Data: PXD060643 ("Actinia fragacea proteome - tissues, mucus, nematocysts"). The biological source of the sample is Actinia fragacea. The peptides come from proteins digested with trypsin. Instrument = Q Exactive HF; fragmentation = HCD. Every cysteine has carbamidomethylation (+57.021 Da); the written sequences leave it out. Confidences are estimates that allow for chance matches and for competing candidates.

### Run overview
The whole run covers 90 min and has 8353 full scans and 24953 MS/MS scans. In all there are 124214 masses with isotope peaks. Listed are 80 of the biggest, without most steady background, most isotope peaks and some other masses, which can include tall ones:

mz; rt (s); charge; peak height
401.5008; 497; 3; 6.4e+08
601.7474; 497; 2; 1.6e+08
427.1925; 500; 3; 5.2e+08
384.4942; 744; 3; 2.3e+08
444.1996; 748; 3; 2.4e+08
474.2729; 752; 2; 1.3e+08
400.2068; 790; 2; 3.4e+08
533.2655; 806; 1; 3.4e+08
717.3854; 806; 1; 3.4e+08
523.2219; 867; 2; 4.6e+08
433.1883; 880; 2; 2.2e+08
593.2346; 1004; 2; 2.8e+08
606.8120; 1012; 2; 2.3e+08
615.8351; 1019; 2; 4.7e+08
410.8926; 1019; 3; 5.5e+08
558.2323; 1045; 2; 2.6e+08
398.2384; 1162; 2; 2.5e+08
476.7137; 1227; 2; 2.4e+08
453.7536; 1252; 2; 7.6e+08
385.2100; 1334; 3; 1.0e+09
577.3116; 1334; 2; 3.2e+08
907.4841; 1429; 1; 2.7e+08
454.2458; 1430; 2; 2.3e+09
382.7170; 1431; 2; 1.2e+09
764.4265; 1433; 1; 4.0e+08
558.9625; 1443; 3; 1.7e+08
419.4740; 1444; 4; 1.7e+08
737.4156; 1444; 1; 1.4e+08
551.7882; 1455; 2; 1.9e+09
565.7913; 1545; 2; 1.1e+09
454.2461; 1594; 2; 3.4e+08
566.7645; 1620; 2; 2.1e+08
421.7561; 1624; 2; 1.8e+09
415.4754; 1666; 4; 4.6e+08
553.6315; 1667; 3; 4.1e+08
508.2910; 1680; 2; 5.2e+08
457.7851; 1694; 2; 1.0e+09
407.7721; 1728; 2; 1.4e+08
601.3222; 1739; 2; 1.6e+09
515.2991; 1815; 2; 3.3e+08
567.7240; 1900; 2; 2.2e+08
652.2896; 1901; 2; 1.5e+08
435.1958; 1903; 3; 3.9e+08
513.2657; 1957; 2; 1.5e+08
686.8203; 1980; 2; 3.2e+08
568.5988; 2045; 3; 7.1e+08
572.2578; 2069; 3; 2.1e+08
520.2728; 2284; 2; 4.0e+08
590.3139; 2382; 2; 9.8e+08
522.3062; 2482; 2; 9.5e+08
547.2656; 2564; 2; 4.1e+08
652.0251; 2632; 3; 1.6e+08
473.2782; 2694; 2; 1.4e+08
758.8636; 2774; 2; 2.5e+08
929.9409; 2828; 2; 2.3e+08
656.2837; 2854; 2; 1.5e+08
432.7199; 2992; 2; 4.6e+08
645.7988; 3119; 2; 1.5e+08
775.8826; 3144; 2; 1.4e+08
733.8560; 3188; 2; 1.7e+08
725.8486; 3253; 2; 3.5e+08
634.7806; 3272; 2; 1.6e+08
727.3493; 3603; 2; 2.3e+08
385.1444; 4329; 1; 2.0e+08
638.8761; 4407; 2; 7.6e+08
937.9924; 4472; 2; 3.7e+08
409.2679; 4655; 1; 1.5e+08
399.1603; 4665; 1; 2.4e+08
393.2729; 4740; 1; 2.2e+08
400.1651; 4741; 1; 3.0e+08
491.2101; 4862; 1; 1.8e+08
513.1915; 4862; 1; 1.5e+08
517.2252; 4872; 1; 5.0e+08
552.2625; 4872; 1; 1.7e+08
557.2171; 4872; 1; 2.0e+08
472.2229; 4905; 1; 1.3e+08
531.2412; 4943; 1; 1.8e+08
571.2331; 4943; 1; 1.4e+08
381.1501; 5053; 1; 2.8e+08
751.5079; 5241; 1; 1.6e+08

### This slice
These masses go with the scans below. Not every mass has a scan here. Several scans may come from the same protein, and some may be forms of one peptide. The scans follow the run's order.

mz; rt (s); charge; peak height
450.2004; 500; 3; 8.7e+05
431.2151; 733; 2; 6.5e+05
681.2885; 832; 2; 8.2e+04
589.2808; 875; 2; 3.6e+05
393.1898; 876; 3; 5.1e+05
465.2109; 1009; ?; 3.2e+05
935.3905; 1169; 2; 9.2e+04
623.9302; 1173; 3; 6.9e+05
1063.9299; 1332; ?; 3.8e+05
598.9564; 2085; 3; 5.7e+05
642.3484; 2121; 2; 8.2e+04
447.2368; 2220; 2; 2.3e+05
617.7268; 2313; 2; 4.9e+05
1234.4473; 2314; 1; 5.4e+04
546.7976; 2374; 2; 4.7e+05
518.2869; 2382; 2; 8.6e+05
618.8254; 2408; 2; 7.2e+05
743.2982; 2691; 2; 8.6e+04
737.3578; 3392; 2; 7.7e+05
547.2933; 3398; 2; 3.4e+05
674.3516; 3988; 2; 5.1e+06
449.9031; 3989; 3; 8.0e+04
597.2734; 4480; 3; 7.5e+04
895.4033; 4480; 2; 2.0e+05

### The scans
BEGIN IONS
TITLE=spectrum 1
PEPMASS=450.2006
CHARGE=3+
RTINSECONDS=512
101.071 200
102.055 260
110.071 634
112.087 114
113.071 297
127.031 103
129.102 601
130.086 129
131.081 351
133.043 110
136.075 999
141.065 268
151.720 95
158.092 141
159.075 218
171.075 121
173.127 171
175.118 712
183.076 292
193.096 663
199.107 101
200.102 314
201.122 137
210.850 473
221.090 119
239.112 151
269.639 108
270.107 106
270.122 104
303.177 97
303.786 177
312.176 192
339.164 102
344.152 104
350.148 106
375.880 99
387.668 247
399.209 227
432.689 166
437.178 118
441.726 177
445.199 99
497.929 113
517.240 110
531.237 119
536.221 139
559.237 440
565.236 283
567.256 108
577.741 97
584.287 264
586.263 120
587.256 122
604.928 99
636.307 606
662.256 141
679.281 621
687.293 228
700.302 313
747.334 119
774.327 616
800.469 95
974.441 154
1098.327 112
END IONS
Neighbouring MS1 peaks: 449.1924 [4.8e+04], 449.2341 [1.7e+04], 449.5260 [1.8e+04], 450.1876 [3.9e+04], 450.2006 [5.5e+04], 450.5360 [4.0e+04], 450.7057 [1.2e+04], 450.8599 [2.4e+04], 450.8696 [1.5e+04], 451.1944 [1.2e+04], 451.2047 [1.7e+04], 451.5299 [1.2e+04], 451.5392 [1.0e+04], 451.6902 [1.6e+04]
Fragment matches: y1 +R = 175.118; y2 +H = 312.176; y3 +S = 399.209; y4 +C = 559.237; y5 +Q = 687.293; y5(2+) = 344.152; y6 +S = 774.327; y6(2+) = 387.668; y8 +SL = 974.441; y9(2+) +S = 531.237; b2 +GT = 159.075; y1-NH3 = 158.092; b2-H2O = 141.065; b3-H2O = 270.107; a2 = 131.081; immonium Q = 101.071; immonium E = 102.055; immonium H = 110.071; immonium R-NH3 = 112.087; immonium C(cam) = 133.043
Peptide call: GTESSLSQCSHR [99%]

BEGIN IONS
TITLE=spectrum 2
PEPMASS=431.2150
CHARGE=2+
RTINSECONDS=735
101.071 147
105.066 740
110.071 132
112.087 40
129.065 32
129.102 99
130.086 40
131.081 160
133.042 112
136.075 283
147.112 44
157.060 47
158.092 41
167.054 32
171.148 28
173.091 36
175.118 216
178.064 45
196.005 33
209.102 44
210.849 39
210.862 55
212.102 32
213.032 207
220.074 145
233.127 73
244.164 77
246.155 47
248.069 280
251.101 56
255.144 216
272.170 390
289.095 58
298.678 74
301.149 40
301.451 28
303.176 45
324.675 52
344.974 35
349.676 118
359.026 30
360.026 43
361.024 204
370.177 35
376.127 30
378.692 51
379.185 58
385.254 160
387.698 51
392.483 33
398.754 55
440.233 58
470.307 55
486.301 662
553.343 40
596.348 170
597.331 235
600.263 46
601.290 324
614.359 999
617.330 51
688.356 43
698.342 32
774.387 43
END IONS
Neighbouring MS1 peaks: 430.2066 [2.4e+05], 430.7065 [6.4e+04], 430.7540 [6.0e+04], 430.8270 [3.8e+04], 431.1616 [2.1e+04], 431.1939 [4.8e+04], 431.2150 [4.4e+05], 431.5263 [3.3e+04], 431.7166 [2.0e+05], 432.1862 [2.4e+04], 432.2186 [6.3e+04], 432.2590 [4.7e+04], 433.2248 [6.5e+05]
Fragment matches: y1 +R = 175.118; y2 +P = 272.170; y3 +L = 385.254; y4 +T = 486.301; y5 +Q = 614.359; y6 +C = 774.387; y6(2+) = 387.698; b2 +SC = 248.069; b3 +Q = 376.127; y1-NH3 = 158.092; y2-NH3 = 255.144; y5-H2O = 596.348; y5-NH3 = 597.331; y5-H2O(2+) = 298.678; y6-H2O(2+) = 378.692; y6-NH3(2+) = 379.185; a2 = 220.074; internal CQ = 289.095; immonium Q = 101.071; immonium R-NH3 = 112.087; immonium C(cam) = 133.042
Peptide call: SCQTLPR [99%]

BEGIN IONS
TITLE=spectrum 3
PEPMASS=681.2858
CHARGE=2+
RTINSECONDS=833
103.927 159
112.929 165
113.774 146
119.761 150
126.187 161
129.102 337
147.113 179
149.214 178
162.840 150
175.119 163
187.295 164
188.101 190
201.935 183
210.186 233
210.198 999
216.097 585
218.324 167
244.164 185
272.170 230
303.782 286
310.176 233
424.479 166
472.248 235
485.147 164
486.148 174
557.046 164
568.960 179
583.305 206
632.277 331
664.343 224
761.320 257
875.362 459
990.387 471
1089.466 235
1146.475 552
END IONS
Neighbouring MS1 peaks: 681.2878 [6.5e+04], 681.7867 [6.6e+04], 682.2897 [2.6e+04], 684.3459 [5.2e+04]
Fragment matches: y1 +R = 175.119; y2 +P = 272.170; y4 +EA = 472.248; y5 +C = 632.277; y6 +E = 761.320; y7 +N = 875.362; y8 +D = 990.387; y10 +GV = 1146.475; b2 +NT = 216.097; a2 = 188.101
Peptide call: NTGVDNECEAPR [99%]

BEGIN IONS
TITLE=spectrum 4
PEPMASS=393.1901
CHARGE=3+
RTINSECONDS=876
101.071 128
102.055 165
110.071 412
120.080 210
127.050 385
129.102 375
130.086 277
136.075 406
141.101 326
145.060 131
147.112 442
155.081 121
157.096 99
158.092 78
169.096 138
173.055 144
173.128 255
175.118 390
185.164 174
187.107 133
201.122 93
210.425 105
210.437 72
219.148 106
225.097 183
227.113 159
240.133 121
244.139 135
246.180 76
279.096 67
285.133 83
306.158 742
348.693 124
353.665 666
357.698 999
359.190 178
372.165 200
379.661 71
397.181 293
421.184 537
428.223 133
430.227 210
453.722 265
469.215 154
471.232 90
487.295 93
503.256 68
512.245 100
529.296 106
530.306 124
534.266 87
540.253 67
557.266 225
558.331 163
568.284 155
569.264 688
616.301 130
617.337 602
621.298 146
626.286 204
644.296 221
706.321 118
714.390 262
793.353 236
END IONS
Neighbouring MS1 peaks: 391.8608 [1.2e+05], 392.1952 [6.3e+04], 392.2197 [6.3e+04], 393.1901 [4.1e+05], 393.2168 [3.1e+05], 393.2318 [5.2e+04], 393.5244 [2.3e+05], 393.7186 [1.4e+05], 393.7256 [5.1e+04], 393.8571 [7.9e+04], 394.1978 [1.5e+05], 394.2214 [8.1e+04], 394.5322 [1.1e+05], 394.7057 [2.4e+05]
Fragment matches: y1 +R = 175.118; y2 +M = 306.158; y3 +D = 421.184; y4 +I = 534.266; y5 +S = 621.298; b2 +SR = 244.139; b4 +PS = 428.223; b5 +E = 557.266; b6 +S = 644.296; y1-NH3 = 158.092; b2-NH3 = 227.113; b6-H2O = 626.286; a6 = 616.301; immonium E = 102.055
Peptide call: SRPSESIDMR [99%]

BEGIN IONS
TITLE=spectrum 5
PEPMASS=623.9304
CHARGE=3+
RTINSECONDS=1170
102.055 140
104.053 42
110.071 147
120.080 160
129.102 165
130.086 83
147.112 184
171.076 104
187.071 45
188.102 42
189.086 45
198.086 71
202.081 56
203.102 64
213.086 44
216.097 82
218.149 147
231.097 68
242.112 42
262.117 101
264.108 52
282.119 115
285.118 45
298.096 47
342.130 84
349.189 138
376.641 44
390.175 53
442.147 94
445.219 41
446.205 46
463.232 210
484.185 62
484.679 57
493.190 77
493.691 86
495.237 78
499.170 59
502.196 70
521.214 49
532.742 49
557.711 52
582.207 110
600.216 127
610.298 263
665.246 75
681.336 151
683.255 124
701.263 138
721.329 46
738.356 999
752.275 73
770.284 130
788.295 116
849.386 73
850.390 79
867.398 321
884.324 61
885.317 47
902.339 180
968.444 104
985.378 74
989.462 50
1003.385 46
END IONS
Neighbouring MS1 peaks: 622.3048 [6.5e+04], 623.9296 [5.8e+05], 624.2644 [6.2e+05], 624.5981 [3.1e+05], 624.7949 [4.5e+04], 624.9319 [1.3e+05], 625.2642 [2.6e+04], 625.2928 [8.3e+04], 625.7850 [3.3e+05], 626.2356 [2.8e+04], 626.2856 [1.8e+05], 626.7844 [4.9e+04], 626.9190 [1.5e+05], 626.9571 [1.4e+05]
Fragment matches: y1 +K = 147.112; y2 +A = 218.149; y3 +M = 349.189; y4 +N = 463.232; y5 +F = 610.298; y6 +A = 681.336; y7 +G = 738.356; y8 +E = 867.398; y9 +T = 968.444; b3 +GSH = 282.119; b4 +C = 442.147; b5 +G = 499.170; b6 +T = 600.216; b7 +T = 701.263; b8 +S = 788.295; b9 +N = 902.339; b10 +T = 1003.385; b10(2+) = 502.196; y1-H2O = 129.102; y1-NH3 = 130.086; y4-H2O = 445.219; y4-NH3 = 446.205; y7-NH3 = 721.329; y8-H2O = 849.386; y10-H2O(2+) = 532.742; b3-H2O = 264.108; b6-H2O = 582.207; b7-H2O = 683.255; b7-H2O(2+) = 342.130; b8-H2O = 770.284; b9-H2O = 884.324; b9-NH3 = 885.317; b10-H2O = 985.378; b10-H2O(2+) = 493.190; b11-H2O(2+) = 557.711; internal TS-H2O = 171.076; internal EG = 187.071; internal NT-CO = 188.102; internal TS = 189.086; internal NT-H2O = 198.086; internal SN = 202.081; internal TT = 203.102; internal TE-H2O = 213.086; internal NT = 216.097; internal TE = 231.097; internal FN = 262.117; internal HC = 298.096; internal GAFN = 390.175; immonium E = 102.055; immonium M = 104.053; immonium H = 110.071; immonium F = 120.080; b10-H2O(2+) M+1 = 493.691
Peptide call: GSHCGTTSNTEGAFNMAK [99%]

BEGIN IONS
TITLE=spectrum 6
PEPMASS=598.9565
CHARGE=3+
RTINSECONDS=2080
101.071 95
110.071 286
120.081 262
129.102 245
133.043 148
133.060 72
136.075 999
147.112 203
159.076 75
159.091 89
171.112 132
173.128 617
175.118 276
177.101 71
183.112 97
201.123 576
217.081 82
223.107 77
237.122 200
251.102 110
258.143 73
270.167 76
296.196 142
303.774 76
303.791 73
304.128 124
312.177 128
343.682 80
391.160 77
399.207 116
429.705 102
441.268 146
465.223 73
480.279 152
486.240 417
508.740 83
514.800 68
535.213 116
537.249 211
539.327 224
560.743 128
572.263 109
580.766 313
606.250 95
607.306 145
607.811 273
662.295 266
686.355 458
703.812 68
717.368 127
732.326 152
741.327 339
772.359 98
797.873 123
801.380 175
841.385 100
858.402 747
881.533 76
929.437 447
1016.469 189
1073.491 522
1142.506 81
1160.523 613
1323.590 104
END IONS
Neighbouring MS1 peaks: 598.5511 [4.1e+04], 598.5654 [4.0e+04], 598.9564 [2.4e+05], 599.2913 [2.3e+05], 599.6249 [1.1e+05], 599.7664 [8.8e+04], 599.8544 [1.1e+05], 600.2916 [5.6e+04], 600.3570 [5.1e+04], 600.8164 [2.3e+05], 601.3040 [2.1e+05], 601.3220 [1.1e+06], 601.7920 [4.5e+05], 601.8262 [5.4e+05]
Fragment matches: no ion series assigned
Peptide call: unknown

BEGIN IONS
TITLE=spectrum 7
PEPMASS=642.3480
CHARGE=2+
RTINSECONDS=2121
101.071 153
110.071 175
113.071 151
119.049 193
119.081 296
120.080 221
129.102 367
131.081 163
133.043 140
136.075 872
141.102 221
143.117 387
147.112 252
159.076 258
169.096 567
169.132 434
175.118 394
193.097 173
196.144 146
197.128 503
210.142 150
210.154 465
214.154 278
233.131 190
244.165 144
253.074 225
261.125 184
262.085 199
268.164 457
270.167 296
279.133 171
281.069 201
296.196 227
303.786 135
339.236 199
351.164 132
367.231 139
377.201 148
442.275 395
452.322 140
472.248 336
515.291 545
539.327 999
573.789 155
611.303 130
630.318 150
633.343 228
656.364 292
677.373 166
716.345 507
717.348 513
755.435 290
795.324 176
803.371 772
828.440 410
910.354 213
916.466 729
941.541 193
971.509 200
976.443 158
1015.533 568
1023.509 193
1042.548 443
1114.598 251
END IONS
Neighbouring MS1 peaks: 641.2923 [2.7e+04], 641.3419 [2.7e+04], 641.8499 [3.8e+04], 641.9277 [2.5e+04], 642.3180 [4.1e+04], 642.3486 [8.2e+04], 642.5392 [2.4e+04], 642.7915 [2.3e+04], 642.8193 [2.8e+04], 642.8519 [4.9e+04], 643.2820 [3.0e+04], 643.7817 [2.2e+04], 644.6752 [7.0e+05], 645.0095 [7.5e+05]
Fragment matches: y1 +R = 175.118; y6 = 716.345; y7 +S = 803.371; y8 +L = 916.466; y9 +V = 1015.533; y10 +V = 1114.598; b2 +AP = 169.096; b3 +V = 268.164; b4 +V = 367.231; a2 = 141.102; a4 = 339.236; internal PVV = 296.196; immonium Q = 101.071; immonium C(cam) = 133.043; y6 M+1 = 717.348
Peptide call: APVVLSPQCVGR selected as M+1 [99%]

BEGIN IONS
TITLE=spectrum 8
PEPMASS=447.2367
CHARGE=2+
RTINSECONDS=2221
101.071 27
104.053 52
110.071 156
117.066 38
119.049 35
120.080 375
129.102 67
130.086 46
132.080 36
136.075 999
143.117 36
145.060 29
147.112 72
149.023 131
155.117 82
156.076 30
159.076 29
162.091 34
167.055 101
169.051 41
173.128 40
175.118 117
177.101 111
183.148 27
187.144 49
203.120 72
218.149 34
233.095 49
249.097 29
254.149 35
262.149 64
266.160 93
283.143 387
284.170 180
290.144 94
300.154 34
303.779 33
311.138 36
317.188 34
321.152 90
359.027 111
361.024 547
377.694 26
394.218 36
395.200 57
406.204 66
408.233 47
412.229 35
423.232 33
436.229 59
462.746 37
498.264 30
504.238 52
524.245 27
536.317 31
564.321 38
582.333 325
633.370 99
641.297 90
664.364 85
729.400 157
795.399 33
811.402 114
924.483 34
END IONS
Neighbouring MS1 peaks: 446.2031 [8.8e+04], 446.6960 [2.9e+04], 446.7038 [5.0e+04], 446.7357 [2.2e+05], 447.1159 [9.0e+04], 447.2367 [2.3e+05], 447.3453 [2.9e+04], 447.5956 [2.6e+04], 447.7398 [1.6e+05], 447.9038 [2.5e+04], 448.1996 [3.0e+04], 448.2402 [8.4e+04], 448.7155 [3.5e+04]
Fragment matches: no ion series assigned
Peptide call: unassigned

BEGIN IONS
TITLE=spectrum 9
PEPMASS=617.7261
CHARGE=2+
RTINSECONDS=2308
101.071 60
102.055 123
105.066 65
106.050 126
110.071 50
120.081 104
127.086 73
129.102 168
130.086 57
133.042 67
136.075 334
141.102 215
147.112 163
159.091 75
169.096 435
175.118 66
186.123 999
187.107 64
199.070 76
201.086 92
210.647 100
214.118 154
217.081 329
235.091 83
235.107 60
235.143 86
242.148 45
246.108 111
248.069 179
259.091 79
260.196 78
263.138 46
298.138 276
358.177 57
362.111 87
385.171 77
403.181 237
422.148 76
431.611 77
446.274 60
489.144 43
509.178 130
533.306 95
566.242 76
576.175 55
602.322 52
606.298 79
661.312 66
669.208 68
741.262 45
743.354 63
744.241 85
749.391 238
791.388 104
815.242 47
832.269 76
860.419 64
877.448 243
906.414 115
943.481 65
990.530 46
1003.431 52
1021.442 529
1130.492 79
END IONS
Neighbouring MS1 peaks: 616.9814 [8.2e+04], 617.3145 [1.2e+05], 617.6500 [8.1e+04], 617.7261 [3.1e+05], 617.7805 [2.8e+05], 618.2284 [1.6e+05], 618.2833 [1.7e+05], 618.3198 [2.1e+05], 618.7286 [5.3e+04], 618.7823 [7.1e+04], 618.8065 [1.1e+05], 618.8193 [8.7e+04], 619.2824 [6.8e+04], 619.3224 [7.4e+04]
Fragment matches: y1 +S = 106.050; y2 +E = 235.091; y4 +PA = 403.181; y5 +Y = 566.242; b2 +SC = 248.069; b3 +N = 362.111; b4 +F = 509.178; b5 +C = 669.208; b6 +Y = 832.269; y2-H2O = 217.081; y4-H2O = 385.171; b6-NH3 = 815.242; internal PAE = 298.138; internal CNF = 422.148; immonium E = 102.055; immonium F = 120.081; immonium C(cam) = 133.042; immonium Y = 136.075
Peptide call: SCNFCYPAES [99%]

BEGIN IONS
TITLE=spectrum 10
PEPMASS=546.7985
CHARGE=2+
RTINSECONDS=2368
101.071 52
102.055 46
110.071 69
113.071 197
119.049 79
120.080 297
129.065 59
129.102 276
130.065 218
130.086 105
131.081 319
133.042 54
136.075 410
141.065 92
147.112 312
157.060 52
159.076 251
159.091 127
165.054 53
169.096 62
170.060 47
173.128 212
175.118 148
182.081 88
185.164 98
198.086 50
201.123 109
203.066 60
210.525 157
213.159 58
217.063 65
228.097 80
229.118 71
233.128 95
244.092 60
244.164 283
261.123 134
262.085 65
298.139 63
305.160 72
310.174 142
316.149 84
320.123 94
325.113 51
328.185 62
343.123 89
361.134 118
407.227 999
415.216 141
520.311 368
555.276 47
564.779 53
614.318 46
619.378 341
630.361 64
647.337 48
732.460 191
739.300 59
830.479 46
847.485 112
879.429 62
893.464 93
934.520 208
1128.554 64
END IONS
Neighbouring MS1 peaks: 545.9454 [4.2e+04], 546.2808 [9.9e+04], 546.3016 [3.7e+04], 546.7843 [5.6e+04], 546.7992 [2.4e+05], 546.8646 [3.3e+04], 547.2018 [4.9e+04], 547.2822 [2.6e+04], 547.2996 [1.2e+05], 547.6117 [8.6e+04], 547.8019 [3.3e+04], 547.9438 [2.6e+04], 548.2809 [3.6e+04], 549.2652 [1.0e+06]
Fragment matches: y1 +K = 147.112; y2 +Y = 310.174; y3 +P = 407.227; y4 +L = 520.311; y5 +V = 619.378; y6 +I = 732.460; y7 +D = 847.485; y8 +S = 934.520; b2 +GT = 159.076; b4 +SD = 361.134; y1-H2O = 129.102; y1-NH3 = 130.086; b2-H2O = 141.065; b3-H2O = 228.097; b4-H2O = 343.123; b6-H2O = 555.276; a2 = 131.081; internal IV-CO = 185.164; internal DI-CO = 201.123; internal SD = 203.066; internal IV = 213.159; internal DI = 229.118; internal PY-CO = 233.128; internal PY = 261.123; internal SDI-H2O = 298.139; internal SDI = 316.149; internal DIV = 328.185; internal SDIV = 415.216; immonium Y = 136.075
Peptide call: GTSDIVLPYK [99%]

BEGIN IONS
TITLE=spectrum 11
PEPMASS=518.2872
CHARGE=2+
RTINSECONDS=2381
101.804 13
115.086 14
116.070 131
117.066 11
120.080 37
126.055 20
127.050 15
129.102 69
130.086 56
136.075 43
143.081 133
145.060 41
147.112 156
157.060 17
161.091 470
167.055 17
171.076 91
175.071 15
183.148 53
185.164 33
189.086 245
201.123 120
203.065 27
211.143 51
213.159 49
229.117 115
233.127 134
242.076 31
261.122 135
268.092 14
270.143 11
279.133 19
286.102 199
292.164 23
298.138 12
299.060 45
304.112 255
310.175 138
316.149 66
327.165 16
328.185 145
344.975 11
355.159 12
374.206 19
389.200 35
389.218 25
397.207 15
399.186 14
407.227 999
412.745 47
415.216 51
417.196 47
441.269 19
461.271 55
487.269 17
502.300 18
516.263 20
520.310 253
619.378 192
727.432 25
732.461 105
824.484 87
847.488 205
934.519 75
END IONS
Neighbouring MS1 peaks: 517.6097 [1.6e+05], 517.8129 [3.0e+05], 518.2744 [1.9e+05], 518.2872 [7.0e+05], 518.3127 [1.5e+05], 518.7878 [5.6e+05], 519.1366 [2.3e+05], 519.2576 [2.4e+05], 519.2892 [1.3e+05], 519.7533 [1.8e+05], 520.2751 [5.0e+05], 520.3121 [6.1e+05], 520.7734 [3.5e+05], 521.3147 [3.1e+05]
Against scan 10, the neutral mass is about 57.02 Da lighter. Shared peaks include scan 10's y1, y2, y3, y4, y5, y6, y7 and y8. Moved by the same mass: that scan's b4 to 304.112 (b3 here).
Fragment matches: y1 +K = 147.112; y2 +Y = 310.175; y3 +P = 407.227; y4 +L = 520.310; y5 +V = 619.378; y6 +I = 732.461; y7 +D = 847.488; y8 +S = 934.519; b2 +TS = 189.086; b3 +D = 304.112; b4 +I = 417.196; b5 +V = 516.263; y1-H2O = 129.102; y1-NH3 = 130.086; y2-H2O = 292.164; y3-H2O = 389.218; y4-H2O = 502.300; b2-H2O = 171.076; b3-H2O = 286.102; b4-H2O = 399.186; a2 = 161.091; a4 = 389.200; internal SD-CO = 175.071; internal LP-CO = 183.148; internal IV-CO = 185.164; internal DI-CO = 201.123; internal SD = 203.065; internal LP = 211.143; internal IV = 213.159; internal DI = 229.117; internal PY-CO = 233.127; internal PY = 261.122; internal SDI-H2O = 298.138; internal SDI = 316.149; internal DIV = 328.185; internal LPY = 374.206; internal SDIV = 415.216; internal DIVL = 441.269; immonium Y = 136.075
Peptide call: TSDIVLPYK [99%]

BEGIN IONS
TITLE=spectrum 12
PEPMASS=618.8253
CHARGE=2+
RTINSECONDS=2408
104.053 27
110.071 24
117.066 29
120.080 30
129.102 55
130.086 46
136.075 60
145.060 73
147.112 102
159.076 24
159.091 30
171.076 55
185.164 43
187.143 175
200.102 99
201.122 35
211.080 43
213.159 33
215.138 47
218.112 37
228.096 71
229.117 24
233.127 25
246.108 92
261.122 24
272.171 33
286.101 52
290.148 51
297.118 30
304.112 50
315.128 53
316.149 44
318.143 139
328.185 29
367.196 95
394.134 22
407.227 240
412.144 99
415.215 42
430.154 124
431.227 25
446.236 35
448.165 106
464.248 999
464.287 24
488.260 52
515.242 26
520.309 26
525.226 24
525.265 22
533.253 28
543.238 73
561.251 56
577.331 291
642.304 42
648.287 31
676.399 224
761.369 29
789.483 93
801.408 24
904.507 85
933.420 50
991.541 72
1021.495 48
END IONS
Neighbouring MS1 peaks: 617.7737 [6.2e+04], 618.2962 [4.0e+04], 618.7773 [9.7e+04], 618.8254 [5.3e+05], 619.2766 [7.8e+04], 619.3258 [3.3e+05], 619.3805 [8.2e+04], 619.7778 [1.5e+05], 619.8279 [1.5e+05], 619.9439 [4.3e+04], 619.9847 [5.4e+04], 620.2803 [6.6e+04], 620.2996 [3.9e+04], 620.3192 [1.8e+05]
Fragment matches: no ion series assigned
Peptide call: not identified

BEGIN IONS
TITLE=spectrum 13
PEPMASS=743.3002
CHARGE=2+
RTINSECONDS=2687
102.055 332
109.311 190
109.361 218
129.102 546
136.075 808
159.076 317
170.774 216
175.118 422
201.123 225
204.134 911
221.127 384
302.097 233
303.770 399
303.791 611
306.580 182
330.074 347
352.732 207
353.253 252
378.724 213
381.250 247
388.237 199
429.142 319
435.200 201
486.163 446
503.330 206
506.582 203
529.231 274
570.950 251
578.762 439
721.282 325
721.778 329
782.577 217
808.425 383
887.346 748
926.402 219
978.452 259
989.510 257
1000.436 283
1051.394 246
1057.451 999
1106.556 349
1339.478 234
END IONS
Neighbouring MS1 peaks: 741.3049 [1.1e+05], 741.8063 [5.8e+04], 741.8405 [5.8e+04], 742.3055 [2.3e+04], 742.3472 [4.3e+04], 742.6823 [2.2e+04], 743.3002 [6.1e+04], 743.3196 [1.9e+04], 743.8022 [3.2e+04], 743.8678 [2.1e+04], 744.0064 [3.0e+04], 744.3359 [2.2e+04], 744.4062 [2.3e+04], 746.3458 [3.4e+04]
Fragment matches: no ion series assigned
Peptide call: unassigned

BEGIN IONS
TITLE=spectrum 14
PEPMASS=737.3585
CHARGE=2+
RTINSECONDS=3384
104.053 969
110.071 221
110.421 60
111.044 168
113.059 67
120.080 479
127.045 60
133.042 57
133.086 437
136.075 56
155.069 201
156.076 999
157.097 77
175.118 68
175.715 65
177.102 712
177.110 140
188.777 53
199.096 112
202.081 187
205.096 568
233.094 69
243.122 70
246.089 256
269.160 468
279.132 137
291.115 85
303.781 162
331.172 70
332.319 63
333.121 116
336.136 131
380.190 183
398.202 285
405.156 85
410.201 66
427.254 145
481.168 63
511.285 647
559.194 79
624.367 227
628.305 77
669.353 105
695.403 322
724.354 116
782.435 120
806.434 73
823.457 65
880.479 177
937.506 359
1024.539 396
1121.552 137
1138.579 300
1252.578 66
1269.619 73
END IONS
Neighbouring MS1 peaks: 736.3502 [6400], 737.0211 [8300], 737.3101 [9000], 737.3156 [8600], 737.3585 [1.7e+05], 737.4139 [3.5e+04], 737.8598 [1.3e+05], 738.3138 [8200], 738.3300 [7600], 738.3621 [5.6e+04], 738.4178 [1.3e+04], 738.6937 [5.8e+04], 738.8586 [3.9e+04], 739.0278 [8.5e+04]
Fragment matches: y1 +H = 156.076; y2 +I = 269.160; y3 +E = 398.202; y4 +L = 511.285; y5 +I = 624.367; y6 +A = 695.403; y7 +Q = 823.457; y8 +G = 880.479; y9 +G = 937.506; y10 +S = 1024.539; y11 +N = 1138.579; y12 +M = 1269.619; b2 +GF = 205.096; b3 +M = 336.136; y3-H2O = 380.190; y7-NH3 = 806.434; y11-NH3 = 1121.552; a2 = 177.102; internal NS = 202.081; internal MN = 246.089; internal MNS = 333.121; internal AILE = 427.254; immonium M = 104.053; immonium H = 110.071; immonium F = 120.080
Peptide call: GFMNSGGQAILEIH [99%]

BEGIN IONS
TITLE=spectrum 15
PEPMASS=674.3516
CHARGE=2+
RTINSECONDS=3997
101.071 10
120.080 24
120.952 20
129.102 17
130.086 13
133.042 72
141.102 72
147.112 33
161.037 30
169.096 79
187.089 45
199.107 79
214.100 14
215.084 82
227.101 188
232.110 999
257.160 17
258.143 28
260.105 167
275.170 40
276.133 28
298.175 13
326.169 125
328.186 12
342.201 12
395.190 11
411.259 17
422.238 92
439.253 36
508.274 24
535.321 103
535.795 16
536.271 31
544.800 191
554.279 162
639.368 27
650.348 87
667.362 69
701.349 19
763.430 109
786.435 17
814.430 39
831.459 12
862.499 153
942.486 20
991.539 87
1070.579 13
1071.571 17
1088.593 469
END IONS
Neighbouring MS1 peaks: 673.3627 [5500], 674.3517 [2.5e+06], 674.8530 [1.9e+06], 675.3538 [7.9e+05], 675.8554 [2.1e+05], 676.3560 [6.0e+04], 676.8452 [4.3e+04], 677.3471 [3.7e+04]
Fragment matches: y1 +K = 147.112; y2 +Q = 275.170; y3 +F = 422.238; y4 +I = 535.321; y5 +D = 650.348; y6 +L = 763.430; y7 +V = 862.499; y8 +E = 991.539; y9 +P = 1088.593; y9(2+) = 544.800; b2 +CV = 260.105; y1-H2O = 129.102; y1-NH3 = 130.086; y2-H2O = 257.160; y2-NH3 = 258.143; y9-H2O = 1070.579; y9-NH3 = 1071.571; y9-H2O(2+) = 535.795; a1 = 133.042; a2 = 232.110; internal PE-CO = 199.107; internal PE = 227.101; internal FQ = 276.133; internal VPE = 326.169; internal VLD = 328.186; internal EVL = 342.201; internal PEVL = 439.253; internal PEVLD = 554.279; internal PEVLDI = 667.362; immonium Q = 101.071; immonium F = 120.080
Peptide call: CVPEVLDIFQK [99%]

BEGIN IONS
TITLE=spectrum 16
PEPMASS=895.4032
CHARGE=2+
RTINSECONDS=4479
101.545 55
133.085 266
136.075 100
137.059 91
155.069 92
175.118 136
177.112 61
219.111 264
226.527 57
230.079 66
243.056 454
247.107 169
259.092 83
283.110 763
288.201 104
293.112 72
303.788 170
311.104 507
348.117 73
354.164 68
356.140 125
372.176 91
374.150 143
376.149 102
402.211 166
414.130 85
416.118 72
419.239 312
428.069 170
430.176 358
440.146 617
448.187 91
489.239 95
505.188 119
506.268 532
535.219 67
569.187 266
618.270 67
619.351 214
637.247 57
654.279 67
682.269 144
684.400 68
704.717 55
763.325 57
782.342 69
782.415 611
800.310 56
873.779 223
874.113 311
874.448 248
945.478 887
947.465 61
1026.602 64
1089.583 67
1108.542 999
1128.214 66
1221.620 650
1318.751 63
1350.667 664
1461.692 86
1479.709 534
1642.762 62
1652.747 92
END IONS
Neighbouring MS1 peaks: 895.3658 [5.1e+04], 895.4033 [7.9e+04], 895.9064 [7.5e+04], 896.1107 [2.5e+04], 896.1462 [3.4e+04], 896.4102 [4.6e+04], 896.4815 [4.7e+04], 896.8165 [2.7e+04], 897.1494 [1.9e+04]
Fragment matches: y1 +R = 175.118; y3 +PF = 419.239; y4 +S = 506.268; y5 +L = 619.351; y6 +Y = 782.415; y7 +Y = 945.478; y8 +Y = 1108.542; y9 +L = 1221.620; y10 +Q(+0.98) = 1350.667; y11 +E = 1479.709; y12 +Y = 1642.762; b2 +M(+15.99)Y = 311.104; b3 +E = 440.146; b4 +Q(+0.98) = 569.187; b5 +L = 682.269; y3-NH3 = 402.211; y4-NH3 = 489.239; y11-H2O = 1461.692; b2-CH4SO = 247.107; b3-CH4SO = 376.149; b4-CH4SO = 505.188; b5-CH4SO = 618.270; a2 = 283.110; a5 = 654.279; internal EQ(+0.98) = 259.092; internal YE = 293.112; internal EQ(+0.98)L-H2O = 354.164; internal EQ(+0.98)L = 372.176; immonium Y = 136.075
Peptide call: M(+15.99)YEQ(+0.98)LYYYLSPFR [99%]

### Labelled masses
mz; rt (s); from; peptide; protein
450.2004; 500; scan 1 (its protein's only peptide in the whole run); GTESSLSQCSHR; Deleted in malignant brain tumors 1 protein-like (A0A6P8H6L4) (rests on one peptide)
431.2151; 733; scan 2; SCQTLPR; Uncharacterized protein LOC116306407 (A0A6P8IYR6)
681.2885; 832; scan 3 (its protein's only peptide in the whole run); NTGVDNECEAPR; Pancreatic secretory granule membrane major glycoprotein GP2-like (A0A6P8IFQ9) (rests on one peptide)
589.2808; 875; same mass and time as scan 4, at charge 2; SRPSESIDMR; Caspase-3-like isoform X1 (A0A6P8IR53)
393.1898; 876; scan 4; SRPSESIDMR; Caspase-3-like isoform X1 (A0A6P8IR53)
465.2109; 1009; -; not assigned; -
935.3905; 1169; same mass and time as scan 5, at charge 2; GSHCGTTSNTEGAFNMAK; Uncharacterized protein LOC116308546 (A0A6P8JEN2)
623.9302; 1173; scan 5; GSHCGTTSNTEGAFNMAK; Uncharacterized protein LOC116308546 (A0A6P8JEN2)
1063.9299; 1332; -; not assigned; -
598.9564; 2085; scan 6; not assigned; -
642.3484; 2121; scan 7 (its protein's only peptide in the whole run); APVVLSPQCVGR selected as M+1; Ras GTPase-activating protein-binding protein 1-like (A0A6P8I1S4) (rests on one peptide)
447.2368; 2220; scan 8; not assigned; -
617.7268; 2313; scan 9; SCNFCYPAES; Uncharacterized protein LOC116308546 (A0A6P8JEN2)
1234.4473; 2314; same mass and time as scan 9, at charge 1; SCNFCYPAES; Uncharacterized protein LOC116308546 (A0A6P8JEN2)
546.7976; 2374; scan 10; GTSDIVLPYK; DELTA-actitoxin-Aeq1c (A0A6P8H2W4)
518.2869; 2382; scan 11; TSDIVLPYK; DELTA-actitoxin-Aeq1c (A0A6P8H2W4)
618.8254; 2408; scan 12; not assigned; -
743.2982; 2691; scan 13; not assigned; -
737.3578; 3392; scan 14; GFMNSGGQAILEIH; DELTA-actitoxin-Aeq1c (A0A6P8H2W4)
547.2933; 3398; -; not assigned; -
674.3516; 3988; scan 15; CVPEVLDIFQK; Actin-depolymerizing factor 3-like (A0A6P8HLX2)
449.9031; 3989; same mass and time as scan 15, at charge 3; CVPEVLDIFQK; Actin-depolymerizing factor 3-like (A0A6P8HLX2)
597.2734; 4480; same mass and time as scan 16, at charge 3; M(+15.99)YEQ(+0.98)LYYYLSPFR; DELTA-actitoxin-Aeq1c (A0A6P8H2W4)
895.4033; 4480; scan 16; M(+15.99)YEQ(+0.98)LYYYLSPFR; DELTA-actitoxin-Aeq1c (A0A6P8H2W4)

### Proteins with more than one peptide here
- Scans 5 and 9: 2 peptides of Uncharacterized protein LOC116308546 (LOC116308546, A0A6P8JEN2, Actinia tenebrosa). These scans cover residues 153-170 and 179-188 of its 226 residues.
- Scans 10, 11, 14 and 16: 4 peptides of DELTA-actitoxin-Aeq1c (LOC116288142, A0A6P8H2W4, Actinia tenebrosa). These scans cover residues 90-99, 167-179 and 197-210 of its 214 residues.